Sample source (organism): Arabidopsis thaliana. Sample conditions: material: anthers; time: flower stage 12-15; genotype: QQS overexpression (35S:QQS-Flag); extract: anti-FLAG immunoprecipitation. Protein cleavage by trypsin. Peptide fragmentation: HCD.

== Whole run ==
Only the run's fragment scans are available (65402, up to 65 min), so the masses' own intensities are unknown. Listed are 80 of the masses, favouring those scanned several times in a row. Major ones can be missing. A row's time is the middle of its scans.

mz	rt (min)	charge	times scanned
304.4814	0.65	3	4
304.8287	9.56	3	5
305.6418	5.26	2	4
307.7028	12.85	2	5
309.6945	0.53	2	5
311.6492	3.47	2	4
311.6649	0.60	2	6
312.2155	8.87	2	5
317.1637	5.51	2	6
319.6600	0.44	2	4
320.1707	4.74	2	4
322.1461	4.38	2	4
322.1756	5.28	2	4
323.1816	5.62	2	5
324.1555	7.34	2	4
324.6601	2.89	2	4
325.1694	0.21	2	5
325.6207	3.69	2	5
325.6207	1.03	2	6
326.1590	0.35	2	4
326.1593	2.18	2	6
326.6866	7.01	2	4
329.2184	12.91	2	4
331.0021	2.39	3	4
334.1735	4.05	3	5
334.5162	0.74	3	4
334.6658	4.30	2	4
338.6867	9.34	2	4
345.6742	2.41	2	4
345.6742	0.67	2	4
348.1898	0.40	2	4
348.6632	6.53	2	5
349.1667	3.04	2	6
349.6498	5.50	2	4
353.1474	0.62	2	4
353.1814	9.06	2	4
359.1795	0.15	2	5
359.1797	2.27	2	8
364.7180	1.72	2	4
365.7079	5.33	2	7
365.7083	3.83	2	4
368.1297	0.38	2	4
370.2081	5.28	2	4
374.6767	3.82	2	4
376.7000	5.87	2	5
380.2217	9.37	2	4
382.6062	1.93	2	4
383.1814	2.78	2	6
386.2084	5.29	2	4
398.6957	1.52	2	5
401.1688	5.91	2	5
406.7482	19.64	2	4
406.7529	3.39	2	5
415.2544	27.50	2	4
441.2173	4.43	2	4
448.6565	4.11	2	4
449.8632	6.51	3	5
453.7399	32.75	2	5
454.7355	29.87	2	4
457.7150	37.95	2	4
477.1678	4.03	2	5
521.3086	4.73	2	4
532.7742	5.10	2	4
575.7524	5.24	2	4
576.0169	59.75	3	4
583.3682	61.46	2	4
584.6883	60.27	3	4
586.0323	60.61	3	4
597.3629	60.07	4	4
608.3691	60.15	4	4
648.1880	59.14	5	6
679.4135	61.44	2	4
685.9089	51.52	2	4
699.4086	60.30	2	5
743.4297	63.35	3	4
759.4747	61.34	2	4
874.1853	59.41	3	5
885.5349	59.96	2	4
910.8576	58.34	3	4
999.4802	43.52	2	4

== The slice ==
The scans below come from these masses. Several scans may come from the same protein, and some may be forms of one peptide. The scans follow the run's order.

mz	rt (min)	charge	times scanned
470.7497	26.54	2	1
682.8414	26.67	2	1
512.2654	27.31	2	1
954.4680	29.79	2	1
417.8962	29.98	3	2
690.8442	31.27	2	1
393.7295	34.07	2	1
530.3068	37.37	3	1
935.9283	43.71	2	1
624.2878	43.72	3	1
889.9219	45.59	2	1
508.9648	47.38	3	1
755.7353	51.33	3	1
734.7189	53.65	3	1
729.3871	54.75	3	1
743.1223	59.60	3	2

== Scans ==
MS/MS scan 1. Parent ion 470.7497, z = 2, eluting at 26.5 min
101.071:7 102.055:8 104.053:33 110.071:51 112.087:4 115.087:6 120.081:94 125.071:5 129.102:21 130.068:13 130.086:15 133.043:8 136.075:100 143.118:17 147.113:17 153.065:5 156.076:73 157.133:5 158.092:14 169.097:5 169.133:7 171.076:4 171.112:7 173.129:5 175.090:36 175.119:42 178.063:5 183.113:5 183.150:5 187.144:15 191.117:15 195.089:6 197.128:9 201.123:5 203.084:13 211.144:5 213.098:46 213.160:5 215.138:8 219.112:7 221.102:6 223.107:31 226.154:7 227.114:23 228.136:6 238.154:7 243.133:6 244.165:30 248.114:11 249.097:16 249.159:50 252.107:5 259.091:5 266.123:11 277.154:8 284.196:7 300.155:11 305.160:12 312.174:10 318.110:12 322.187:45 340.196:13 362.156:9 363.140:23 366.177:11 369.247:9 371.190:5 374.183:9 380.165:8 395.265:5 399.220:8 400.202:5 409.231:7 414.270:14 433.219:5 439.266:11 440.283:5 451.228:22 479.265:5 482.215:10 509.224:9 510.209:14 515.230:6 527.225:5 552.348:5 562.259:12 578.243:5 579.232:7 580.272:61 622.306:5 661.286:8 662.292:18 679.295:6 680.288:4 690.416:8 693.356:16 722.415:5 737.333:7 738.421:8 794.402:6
Peptide call: MADALVIAH - 90%
Identified fragments:
  104.053 immonium M
  110.071 immonium H
  156.076 y1
  175.090 a2
  203.084 b2
  227.114 y2
  318.110 b3
  322.187 y3-H2O
  340.196 y3
  439.266 y4
  552.348 y5
  738.421 y7

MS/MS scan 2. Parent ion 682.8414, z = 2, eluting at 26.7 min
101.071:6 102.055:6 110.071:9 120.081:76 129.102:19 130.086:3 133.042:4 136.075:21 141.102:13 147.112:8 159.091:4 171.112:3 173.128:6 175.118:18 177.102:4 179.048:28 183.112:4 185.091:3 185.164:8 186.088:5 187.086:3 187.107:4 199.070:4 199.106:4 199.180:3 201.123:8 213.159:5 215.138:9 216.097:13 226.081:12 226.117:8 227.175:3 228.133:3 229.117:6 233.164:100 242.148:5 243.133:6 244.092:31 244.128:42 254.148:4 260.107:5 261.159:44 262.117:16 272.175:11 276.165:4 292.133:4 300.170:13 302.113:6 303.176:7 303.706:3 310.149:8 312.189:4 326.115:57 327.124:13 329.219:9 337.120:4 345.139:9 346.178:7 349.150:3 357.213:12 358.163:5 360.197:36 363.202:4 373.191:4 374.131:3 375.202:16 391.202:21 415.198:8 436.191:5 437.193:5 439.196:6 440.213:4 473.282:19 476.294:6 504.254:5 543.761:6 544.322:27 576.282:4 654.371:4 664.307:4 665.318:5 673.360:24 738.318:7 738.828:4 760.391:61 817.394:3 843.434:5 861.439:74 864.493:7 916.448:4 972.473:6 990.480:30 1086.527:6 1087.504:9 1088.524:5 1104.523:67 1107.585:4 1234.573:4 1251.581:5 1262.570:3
Peptide call: LFNETSEALGGAR - 99%
Identified fragments:
  102.055 immonium E
  120.081 immonium F
  171.112 LG internal
  175.118 y1
  186.088 GGA internal
  216.097 NE-CO internal
  226.081 NE-H2O internal
  228.133 LGG internal
  233.164 a2
  242.148 ALG internal
  244.092 NE internal
  261.159 b2
  262.117 FN internal
  303.176 y3
  345.139 NET internal
  360.197 y4
  375.202 b3
  473.282 y5
  543.761 y11-H2O^2
  544.322 y6
  673.360 y7
  760.391 y8
  843.434 y9-H2O
  861.439 y9
  972.473 y10-H2O
  990.480 y10
  1087.504 y11-NH3
  1104.523 y11
  1234.573 y12-NH3
  1251.581 y12

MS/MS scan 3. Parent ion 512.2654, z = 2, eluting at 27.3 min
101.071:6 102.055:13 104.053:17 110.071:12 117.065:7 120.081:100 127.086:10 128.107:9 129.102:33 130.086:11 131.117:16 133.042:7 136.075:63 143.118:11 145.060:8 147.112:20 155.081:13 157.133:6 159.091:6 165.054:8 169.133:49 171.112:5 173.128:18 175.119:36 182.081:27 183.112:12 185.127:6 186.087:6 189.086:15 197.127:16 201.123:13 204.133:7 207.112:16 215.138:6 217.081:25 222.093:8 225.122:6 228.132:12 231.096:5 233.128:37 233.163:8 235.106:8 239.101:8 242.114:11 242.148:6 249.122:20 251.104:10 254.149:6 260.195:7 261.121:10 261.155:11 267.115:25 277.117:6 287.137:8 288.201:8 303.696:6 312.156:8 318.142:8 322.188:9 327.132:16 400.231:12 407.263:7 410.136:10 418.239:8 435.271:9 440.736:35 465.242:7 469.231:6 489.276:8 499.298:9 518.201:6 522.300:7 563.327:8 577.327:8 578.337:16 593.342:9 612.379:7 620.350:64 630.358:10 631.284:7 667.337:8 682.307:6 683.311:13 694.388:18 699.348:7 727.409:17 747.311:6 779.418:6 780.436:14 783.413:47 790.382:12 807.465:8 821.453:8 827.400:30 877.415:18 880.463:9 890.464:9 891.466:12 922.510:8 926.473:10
Peptide call: PVGASFGFGGK - 99%
Identified fragments:
  120.081 immonium F
  129.102 y1-H2O
  130.086 y1-NH3
  147.112 y1
  169.133 a2
  197.127 b2
  204.133 y2
  228.132 VGA internal
  233.128 y5^2
  254.149 b3
  261.155 y3
  465.242 y5
  682.307 y7-NH3
  699.348 y7
  827.400 y9
  877.415 b10
  926.473 y10

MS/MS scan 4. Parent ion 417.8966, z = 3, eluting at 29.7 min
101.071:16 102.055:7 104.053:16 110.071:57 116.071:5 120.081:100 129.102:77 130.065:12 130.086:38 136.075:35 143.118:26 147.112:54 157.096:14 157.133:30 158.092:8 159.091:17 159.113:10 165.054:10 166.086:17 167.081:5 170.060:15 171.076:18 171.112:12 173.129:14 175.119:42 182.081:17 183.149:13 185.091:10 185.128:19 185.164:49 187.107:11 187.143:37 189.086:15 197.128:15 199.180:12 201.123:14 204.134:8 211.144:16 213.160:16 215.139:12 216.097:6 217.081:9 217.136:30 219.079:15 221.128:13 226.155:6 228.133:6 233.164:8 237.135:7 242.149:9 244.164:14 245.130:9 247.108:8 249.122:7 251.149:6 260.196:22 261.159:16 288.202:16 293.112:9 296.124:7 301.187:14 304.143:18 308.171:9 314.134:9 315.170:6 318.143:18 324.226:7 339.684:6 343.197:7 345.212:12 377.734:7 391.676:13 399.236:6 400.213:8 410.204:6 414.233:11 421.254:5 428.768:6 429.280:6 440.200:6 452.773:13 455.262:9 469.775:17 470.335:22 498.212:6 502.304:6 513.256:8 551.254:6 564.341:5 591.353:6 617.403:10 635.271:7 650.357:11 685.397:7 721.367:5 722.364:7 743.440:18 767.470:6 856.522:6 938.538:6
Peptide call: PSEPSHFPLLK - 99%
Identified fragments:
  102.055 immonium E
  110.071 immonium H
  120.081 immonium F
  129.102 y1-H2O
  130.086 y1-NH3
  147.112 y1
  157.096 a2
  167.081 b2-H2O
  185.091 b2
  187.143 y3^2
  260.196 y2
  296.124 b3-H2O
  314.134 b3
  318.143 b6^2
  324.226 PLL internal
  377.734 y6^2
  391.676 b7^2
  421.254 y7^2
  440.200 b8^2
  469.775 y8^2
  470.335 y4
  498.212 b5
  617.403 y5
  635.271 b6
  938.538 y8

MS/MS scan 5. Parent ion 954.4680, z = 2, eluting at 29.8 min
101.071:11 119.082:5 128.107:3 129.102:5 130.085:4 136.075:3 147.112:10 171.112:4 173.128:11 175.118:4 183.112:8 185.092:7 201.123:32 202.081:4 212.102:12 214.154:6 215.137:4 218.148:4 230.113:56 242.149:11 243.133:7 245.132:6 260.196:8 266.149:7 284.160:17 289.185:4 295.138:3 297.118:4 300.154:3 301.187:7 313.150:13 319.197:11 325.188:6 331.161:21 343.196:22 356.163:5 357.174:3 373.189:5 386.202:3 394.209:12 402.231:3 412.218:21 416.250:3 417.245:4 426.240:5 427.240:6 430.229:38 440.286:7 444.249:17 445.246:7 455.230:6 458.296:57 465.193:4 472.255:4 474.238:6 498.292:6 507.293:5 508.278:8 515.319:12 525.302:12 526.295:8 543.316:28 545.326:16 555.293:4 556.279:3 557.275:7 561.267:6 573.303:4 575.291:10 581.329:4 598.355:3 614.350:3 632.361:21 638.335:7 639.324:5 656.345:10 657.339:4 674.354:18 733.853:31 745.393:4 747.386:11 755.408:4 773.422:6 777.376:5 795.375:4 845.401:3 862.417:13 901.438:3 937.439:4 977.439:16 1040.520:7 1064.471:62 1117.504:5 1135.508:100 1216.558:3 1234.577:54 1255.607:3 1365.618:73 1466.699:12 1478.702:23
Peptide call: VTTQIMVASDDDSSPTLK - 99%
Identified fragments:
  101.071 immonium Q
  129.102 y1-H2O
  130.085 y1-NH3
  147.112 y1
  171.112 VA internal
  173.128 a2
  183.112 b2-H2O
  185.092 SP internal
  201.123 b2
  212.102 TQ-H2O internal
  214.154 QI-CO internal
  215.137 TL internal
  230.113 TQ internal
  242.149 QI internal
  245.132 IM internal
  260.196 y2
  284.160 b3-H2O
  313.150 TTQ-H2O internal
  325.188 TQI-H2O internal
  331.161 TTQ internal
  343.196 TQI internal
  373.189 QIM internal
  402.231 a4
  412.218 b4-H2O
  430.229 b4
  440.286 y4-H2O
  458.296 y4
  472.255 QIMV internal
  474.238 TQIM internal
  515.319 a5
  525.302 b5-H2O
  543.316 b5
  545.326 y5
  614.350 y6-H2O
  632.361 y6
  656.345 b6-H2O
  674.354 b6
  747.386 y7
  755.408 b7-H2O
  773.422 b7
  795.375 y15-NH3^2
  862.417 y8
  977.439 y9
  1064.471 y10
  1117.504 y11-H2O
  1135.508 y11
  1216.558 y12-H2O
  1234.577 y12
  1365.618 y13
  1478.702 y14

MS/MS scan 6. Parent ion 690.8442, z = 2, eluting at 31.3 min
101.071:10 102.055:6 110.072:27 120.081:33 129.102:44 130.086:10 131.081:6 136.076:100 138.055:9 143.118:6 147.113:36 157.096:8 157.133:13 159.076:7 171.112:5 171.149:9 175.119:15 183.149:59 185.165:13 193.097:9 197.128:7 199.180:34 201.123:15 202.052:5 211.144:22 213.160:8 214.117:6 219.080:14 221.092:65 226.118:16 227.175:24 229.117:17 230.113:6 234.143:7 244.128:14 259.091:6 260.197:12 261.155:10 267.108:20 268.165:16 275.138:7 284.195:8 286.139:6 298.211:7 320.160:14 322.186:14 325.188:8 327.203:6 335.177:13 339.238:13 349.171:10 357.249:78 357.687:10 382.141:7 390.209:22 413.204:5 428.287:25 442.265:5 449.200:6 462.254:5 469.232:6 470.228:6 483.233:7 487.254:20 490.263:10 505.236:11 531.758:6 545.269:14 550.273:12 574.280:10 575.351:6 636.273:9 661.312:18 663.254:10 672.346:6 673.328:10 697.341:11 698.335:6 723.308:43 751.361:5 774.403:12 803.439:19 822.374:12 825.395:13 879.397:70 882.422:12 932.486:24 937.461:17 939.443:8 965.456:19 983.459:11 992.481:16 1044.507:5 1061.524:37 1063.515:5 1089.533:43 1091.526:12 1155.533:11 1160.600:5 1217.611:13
Peptide call: YGVEENNFAPLK - 99%
Identified fragments:
  102.055 immonium E
  120.081 immonium F
  129.102 y1-H2O
  130.086 y1-NH3
  136.076 immonium Y
  147.113 y1
  193.097 a2
  221.092 b2
  260.197 y2
  286.139 GVE internal
  320.160 b3
  339.238 y3-H2O
  357.249 y3
  428.287 y4
  449.200 b4
  575.351 y5
  803.439 y7
  932.486 y8
  1044.507 y9-NH3
  1061.524 y9
  1160.600 y10
  1217.611 y11

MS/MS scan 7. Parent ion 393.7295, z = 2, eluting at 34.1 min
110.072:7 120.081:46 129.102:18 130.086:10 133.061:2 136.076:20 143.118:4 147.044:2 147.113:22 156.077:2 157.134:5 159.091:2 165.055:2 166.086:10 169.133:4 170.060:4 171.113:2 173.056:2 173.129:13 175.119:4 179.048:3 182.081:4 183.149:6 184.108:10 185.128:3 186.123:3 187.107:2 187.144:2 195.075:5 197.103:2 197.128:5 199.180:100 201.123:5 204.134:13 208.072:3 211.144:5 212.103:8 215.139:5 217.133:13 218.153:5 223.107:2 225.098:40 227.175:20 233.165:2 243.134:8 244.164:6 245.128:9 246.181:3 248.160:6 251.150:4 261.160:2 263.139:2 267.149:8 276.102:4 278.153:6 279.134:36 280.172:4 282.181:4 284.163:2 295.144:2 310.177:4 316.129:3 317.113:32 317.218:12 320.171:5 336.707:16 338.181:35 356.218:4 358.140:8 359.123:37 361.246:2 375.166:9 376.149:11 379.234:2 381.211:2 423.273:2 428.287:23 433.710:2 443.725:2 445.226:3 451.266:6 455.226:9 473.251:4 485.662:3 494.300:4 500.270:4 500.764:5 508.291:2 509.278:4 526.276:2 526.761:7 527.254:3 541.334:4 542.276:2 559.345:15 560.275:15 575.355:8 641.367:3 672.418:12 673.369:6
Peptide call: LISHLGF - 75%
Identified fragments:
  110.072 immonium H
  120.081 immonium F
  166.086 y1
  199.180 a2
  217.133 b4-H2O^2
  223.107 y2
  227.175 b2
  320.171 ISH-H2O internal
  338.181 ISH internal
  423.273 a4
  451.266 b4
  473.251 y4
  542.276 y5-H2O
  673.369 y6

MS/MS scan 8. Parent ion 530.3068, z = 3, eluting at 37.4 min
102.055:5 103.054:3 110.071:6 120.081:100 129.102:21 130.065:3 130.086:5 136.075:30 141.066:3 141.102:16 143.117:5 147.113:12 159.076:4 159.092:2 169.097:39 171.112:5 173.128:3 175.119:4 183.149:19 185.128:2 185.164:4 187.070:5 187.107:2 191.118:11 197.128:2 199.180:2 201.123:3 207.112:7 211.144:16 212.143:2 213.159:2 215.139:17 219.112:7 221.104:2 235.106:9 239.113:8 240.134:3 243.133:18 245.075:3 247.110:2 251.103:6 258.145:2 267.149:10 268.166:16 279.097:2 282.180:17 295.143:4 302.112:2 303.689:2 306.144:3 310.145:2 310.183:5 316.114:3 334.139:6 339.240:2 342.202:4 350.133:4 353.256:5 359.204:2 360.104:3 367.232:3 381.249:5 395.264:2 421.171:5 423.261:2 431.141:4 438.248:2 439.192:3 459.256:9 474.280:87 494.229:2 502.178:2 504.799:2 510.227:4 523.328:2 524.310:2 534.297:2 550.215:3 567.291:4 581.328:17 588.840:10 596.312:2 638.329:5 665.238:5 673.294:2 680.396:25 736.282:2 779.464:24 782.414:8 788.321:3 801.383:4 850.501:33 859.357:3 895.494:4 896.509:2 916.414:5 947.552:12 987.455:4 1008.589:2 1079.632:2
Peptide call: LEVAPALISVHPSQK - 90%
Identified fragments:
  102.055 immonium E
  110.071 immonium H
  129.102 y1-H2O
  130.086 y1-NH3
  147.113 y1
  215.139 a2
  243.133 b2
  258.145 y2-NH3
  342.202 b3
  459.256 y4
  504.799 y9^2
  581.328 b6
  588.840 y11^2
  596.312 y5
  782.414 y7
  895.494 y8
  1008.589 y9
Further peaks fit a co-eluting peptide: LPAVVGTLYK [z=2] - b2 211.144, b3 282.180, b4 381.249, y3 423.261, y4 524.310, y6 680.396, y7 779.464, y8 850.501, y9 947.552

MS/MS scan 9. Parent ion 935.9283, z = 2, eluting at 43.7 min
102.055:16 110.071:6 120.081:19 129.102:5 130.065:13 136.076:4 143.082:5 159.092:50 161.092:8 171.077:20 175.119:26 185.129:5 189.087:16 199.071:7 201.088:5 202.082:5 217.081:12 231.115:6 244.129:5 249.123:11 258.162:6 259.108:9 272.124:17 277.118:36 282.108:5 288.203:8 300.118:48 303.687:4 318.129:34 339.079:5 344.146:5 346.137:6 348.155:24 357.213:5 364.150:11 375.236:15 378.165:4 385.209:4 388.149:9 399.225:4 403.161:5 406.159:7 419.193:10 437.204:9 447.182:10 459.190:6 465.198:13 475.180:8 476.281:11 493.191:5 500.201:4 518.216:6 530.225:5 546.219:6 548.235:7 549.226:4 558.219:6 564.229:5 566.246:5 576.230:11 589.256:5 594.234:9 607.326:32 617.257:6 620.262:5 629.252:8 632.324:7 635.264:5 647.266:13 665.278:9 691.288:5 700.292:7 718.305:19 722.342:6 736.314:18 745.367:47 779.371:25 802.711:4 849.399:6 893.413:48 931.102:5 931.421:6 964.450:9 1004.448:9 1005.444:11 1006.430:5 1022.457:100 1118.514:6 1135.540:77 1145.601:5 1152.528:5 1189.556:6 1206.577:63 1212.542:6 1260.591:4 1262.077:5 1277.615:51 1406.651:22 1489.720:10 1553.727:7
Peptide call: TSEFEAAIENGDMTSLR - 99%
Identified fragments:
  102.055 immonium E
  120.081 immonium F
  143.082 AA internal
  161.092 a2
  171.077 b2-H2O
  175.119 y1
  185.129 AI internal
  189.087 b2
  199.071 SE-H2O internal
  201.088 EA internal
  217.081 SE internal
  249.123 EF-CO internal
  259.108 EF-H2O internal
  272.124 EAA internal
  277.118 EF internal
  288.203 y2
  300.118 b3-H2O
  318.129 b3
  346.137 SEF-H2O internal
  348.155 FEA internal
  364.150 SEF internal
  375.236 y3
  385.209 EAAI internal
  388.149 EFE-H2O internal
  406.159 EFE internal
  419.193 FEAA internal
  437.204 a4
  447.182 b4-H2O
  465.198 b4
  476.281 y4
  493.191 SEFE internal
  566.246 a5
  576.230 b5-H2O
  594.234 b5
  607.326 y5
  647.266 b6-H2O
  665.278 b6
  718.305 b7-H2O
  722.342 y6
  736.314 b7
  779.371 y7
  849.399 b8
  893.413 y8
  1004.448 y9-H2O
  1005.444 y9-H2O 13C
  1022.457 y9
  1118.514 y10-NH3
  1135.540 y10
  1189.556 y11-NH3
  1206.577 y11
  1260.591 y12-NH3
  1277.615 y12
  1406.651 y13
  1553.727 y14

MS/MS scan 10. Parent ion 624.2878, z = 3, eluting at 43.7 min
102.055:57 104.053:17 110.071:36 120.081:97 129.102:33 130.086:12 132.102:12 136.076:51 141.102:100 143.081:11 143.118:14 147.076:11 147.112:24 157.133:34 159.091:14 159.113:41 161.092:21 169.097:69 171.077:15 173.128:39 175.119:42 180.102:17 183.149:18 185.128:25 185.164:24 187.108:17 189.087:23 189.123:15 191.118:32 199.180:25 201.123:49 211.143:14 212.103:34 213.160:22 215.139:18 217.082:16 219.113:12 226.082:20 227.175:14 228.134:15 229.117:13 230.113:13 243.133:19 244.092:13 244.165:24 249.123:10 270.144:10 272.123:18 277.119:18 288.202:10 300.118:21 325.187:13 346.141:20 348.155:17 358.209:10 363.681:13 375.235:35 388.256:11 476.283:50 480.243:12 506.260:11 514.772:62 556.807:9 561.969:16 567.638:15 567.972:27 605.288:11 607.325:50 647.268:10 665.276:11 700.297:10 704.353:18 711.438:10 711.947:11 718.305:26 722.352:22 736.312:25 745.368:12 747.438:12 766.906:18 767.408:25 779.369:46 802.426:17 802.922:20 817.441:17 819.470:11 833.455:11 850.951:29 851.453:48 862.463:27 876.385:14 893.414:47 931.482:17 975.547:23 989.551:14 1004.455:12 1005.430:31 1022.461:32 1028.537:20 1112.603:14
Same neutral mass as scan 9, at another charge and at about the same time. Recurring here: scan 9's y2, y3, y4, y5, y6, y7, y8 and y9.
Peptide call: TSEFEAAIENGDMTSLR - 99%
Identified fragments:
  102.055 immonium E
  104.053 immonium M
  120.081 immonium F
  161.092 a2
  171.077 b2-H2O
  175.119 y1
  189.087 b2
  272.123 EAA internal
  288.202 y2
  300.118 b3-H2O
  348.155 FEA internal
  358.209 y3-NH3
  375.235 y3
  476.283 y4
  607.325 y5
  647.268 b6-H2O
  665.276 b6
  718.305 b7-H2O
  722.352 y6
  736.312 b7
  779.369 y7
  876.385 y8-NH3
  893.414 y8
  1004.455 y9-H2O
  1005.430 y9-NH3
  1022.461 y9

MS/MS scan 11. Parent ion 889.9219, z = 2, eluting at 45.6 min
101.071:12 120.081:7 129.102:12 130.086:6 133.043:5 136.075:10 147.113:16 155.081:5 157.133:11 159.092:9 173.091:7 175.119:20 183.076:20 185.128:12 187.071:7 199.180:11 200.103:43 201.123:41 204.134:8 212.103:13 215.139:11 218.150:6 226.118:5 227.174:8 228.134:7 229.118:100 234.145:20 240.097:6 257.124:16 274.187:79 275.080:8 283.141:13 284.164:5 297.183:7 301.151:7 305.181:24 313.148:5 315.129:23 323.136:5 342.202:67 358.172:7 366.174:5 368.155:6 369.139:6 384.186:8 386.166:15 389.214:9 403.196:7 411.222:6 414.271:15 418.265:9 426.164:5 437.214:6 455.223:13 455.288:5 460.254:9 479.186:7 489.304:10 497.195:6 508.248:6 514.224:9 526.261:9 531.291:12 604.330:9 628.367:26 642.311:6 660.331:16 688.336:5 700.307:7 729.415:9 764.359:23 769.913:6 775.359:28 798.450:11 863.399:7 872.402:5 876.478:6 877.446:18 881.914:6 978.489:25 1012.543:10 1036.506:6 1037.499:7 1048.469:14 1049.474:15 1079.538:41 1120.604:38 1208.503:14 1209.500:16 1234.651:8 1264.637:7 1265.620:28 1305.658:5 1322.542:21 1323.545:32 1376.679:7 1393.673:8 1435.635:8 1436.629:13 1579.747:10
Peptide call: AQGEQWTTLC(+57.02)DALASK - 99%
Identified fragments:
  101.071 immonium Q
  129.102 y1-H2O
  130.086 y1-NH3
  133.043 immonium C(cam)
  147.113 y1
  159.092 immonium W
  183.076 b2-NH3
  200.103 b2
  234.145 y2
  240.097 b3-NH3
  257.124 b3
  305.181 y3
  315.129 QGE internal
  358.172 a4
  368.155 b4-H2O
  369.139 b4-NH3
  386.166 b4
  418.265 y4
  489.304 y5
  497.195 b5-NH3
  514.224 b5
  604.330 y6
  688.336 y12-H2O^2
  700.307 b6
  764.359 y7
  877.446 y8
  978.489 y9
  1079.538 y10
  1265.620 y11
  1393.673 y12
  1579.747 y14

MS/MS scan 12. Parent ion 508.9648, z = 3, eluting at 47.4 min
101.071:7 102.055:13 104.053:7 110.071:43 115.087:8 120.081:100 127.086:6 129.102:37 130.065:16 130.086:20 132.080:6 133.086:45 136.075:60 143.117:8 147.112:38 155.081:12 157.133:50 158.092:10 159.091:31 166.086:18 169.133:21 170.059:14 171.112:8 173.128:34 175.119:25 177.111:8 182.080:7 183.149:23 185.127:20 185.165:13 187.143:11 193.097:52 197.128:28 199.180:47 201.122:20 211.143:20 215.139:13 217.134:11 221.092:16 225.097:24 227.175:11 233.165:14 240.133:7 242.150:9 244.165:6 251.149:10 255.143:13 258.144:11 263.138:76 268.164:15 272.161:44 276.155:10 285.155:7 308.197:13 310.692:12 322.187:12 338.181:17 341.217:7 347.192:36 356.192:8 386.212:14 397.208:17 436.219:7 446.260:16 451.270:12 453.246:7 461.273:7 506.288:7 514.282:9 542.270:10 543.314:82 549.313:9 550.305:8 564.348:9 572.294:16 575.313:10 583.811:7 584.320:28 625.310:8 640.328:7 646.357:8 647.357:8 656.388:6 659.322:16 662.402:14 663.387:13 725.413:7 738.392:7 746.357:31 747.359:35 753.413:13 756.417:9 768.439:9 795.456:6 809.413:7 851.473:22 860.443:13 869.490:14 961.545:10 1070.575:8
Peptide call: LISHLGFTLPVAEK - 99%
Identified fragments:
  102.055 immonium E
  110.071 immonium H
  120.081 immonium F
  129.102 y1-H2O
  130.086 y1-NH3
  147.112 y1
  199.180 a2
  217.134 b4-H2O^2
  227.175 b2
  258.144 y2-H2O
  268.164 PVA internal
  272.161 y5^2
  276.155 y2
  338.181 ISH internal
  347.192 y3
  397.208 PVAE internal
  446.260 y4
  451.270 b4
  543.314 y5
  564.348 b5
  768.439 b7
  851.473 b8-H2O
  869.490 b8
Further peaks fit a co-eluting peptide: ALGNPPLLSSWNPR [z=3] - y1 175.119, b2 185.127, b3 242.150, b4 356.192, y3 386.212, b5 453.246, y4 572.294, y5 659.322, y6 746.357

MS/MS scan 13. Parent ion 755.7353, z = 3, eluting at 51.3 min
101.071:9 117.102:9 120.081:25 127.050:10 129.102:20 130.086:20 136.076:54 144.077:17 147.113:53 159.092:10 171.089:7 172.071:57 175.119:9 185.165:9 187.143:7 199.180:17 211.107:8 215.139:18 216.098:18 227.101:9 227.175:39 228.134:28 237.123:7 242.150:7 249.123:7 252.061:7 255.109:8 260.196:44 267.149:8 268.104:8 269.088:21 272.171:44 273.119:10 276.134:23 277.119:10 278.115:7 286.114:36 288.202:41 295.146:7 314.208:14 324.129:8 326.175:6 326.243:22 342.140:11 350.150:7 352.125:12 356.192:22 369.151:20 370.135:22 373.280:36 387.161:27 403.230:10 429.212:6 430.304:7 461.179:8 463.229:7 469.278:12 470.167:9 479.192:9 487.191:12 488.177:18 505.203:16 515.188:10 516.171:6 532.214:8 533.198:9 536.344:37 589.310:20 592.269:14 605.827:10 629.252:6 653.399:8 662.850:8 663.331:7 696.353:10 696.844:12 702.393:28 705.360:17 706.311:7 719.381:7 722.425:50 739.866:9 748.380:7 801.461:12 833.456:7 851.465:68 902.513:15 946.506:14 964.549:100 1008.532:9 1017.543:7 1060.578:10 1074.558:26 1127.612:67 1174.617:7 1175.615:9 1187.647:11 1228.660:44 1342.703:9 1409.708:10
Peptide call: VQQILASTSYNGTTVIWDLR - 99%
Identified fragments:
  101.071 immonium Q
  136.076 immonium Y
  159.092 immonium W
  175.119 y1
  211.107 b2-NH3
  228.134 b2
  255.109 NGT-H2O internal
  273.119 NGT internal
  288.202 y2
  314.208 TVI internal
  356.192 b3
  403.230 y3
  469.278 b4
  589.310 y4
  653.399 b6
  702.393 y5
  722.425 b7-H2O
  801.461 y6
  902.513 y7
  946.506 y17-H2O^2
  1060.578 y9
  1174.617 y10
  1175.615 y10 13C

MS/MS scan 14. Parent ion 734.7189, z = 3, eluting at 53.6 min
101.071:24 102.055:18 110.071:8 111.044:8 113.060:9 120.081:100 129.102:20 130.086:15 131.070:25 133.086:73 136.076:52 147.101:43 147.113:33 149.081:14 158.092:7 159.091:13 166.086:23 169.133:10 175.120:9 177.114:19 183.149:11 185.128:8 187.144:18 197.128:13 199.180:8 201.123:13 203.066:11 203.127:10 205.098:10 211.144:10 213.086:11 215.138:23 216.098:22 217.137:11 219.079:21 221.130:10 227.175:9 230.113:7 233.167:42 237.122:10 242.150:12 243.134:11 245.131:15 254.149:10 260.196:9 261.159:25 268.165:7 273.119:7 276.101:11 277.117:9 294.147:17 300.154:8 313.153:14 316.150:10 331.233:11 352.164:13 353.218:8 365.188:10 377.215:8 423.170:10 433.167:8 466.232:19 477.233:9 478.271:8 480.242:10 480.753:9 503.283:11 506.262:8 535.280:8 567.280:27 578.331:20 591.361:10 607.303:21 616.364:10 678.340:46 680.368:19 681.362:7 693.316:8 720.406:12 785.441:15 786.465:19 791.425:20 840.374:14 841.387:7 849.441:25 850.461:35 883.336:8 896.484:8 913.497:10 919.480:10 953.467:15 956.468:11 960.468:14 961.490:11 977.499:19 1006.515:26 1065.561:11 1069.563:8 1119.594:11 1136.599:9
Peptide call: LFESYAEILASQGLLTTAM(+15.99)K - 99%
Identified fragments:
  101.071 immonium Q
  102.055 immonium E
  120.081 immonium F
  129.102 y1-H2O
  130.086 y1-NH3
  136.076 immonium Y
  147.113 y1
  233.167 a2
  261.159 b2
  273.119 SQG internal
  277.117 y2-NH3
  294.147 y2
  365.188 y3
  466.232 y4
  477.233 b4
  503.283 y5-CH4SO
  567.280 y5
  616.364 y6-CH4SO
  680.368 y6
  693.316 b6-H2O
  840.374 b7
  850.461 y8
  953.467 b8
  961.490 y9-NH3
  1065.561 y10
  1136.599 y11

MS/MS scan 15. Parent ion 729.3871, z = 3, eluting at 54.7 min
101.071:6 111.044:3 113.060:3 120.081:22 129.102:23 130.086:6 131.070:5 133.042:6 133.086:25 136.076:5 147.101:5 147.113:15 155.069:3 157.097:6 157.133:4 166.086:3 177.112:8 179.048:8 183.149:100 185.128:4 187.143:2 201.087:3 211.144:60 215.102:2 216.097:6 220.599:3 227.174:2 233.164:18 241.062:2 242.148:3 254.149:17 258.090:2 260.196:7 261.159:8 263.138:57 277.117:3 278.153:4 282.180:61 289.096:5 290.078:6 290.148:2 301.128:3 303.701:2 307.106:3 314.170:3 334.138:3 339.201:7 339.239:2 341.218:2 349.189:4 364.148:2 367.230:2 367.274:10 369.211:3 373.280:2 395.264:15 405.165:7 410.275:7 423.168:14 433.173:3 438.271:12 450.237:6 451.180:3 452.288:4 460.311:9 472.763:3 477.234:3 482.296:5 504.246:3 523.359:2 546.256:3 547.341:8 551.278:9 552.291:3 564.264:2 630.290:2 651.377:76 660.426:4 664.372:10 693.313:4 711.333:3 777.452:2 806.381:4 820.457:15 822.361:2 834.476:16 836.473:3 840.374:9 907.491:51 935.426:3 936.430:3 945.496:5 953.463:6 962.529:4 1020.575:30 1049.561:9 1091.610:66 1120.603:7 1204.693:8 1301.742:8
Against scan 14, the neutral mass is about 16.00 Da lighter. Shared peaks include scan 14's b2, b4, b7, b8 and y1. Shifted by that mass: scan 14's y2 to 278.153, y3 to 349.189, y4 to 450.237, y5 to 551.278, y6 to 664.372.
Peptide call: LFESYAEILASQGLLTTAMK - 99%
Identified fragments:
  101.071 immonium Q
  120.081 immonium F
  129.102 y1-H2O
  130.086 y1-NH3
  136.076 immonium Y
  147.113 y1
  233.164 a2
  261.159 b2
  278.153 y2
  349.189 y3
  450.237 y4
  472.763 y9-H2O^2
  477.234 b4
  551.278 y5
  552.291 y11-NH3^2
  664.372 y6
  693.313 b6-H2O
  711.333 b6
  777.452 y7
  822.361 b7-H2O
  834.476 y8
  840.374 b7
  945.496 y9-NH3
  953.463 b8
  962.529 y9
  1049.561 y10
  1120.603 y11
Further peaks fit a co-eluting peptide: GVPIAISC(+57.02)LSSLLK [z=2] - b2 157.097, b3 254.149, y2 260.196, b4 367.230, y3 373.280, b5 438.271, y4 460.311, y5 547.341, y6 660.426, y7 820.457, y8 907.491, y9 1020.575, y10 1091.610, y11 1204.693, y12 1301.742

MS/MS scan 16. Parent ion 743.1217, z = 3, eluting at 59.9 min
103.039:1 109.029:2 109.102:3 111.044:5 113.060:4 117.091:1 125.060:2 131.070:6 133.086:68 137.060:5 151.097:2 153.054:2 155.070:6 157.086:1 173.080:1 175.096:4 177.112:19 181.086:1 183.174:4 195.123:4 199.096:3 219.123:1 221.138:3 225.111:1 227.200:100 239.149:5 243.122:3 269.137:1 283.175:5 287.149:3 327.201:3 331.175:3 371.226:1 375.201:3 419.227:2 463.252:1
Peptide call: unassigned

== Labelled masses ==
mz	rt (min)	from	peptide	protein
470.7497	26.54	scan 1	MADALVIAH	SEC31B (or a close relative)
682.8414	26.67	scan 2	LFNETSEALGGAR	SEC31B
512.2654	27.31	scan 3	PVGASFGFGGK	SEC31B
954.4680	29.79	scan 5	VTTQIMVASDDDSSPTLK	SEC31B
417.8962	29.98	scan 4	PSEPSHFPLLK	SEC31B
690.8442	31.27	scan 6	YGVEENNFAPLK	a variant or close relative of SEC31B
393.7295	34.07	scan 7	LISHLGF (uncertain)	SEC31B, if the peptide is right
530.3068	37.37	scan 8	LEVAPALISVHPSQK	tRNA (guanine-N(7)-)-methyltransferase non-catalytic subunit (A0A7G2DN46)
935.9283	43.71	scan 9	TSEFEAAIENGDMTSLR	SEC31B
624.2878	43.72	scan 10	TSEFEAAIENGDMTSLR	SEC31B
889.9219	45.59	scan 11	AQGEQWTTLC(+57.02)DALASK	SEC31B
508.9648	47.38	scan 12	LISHLGFTLPVAEK	SEC31B
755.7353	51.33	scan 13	VQQILASTSYNGTTVIWDLR	SEC31B
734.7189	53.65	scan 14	LFESYAEILASQGLLTTAM(+15.99)K	SEC31B
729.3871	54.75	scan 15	LFESYAEILASQGLLTTAMK	SEC31B
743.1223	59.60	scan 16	no label	-

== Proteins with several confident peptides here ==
- Scans 1, 2, 3, 4, 5, 6, 9, 10, 11, 12, 13, 14 and 15: 11 peptides of Protein transport protein SEC31 homolog B (SEC31B, Q8L611) or of its close relatives. Scan 7 may belong here too.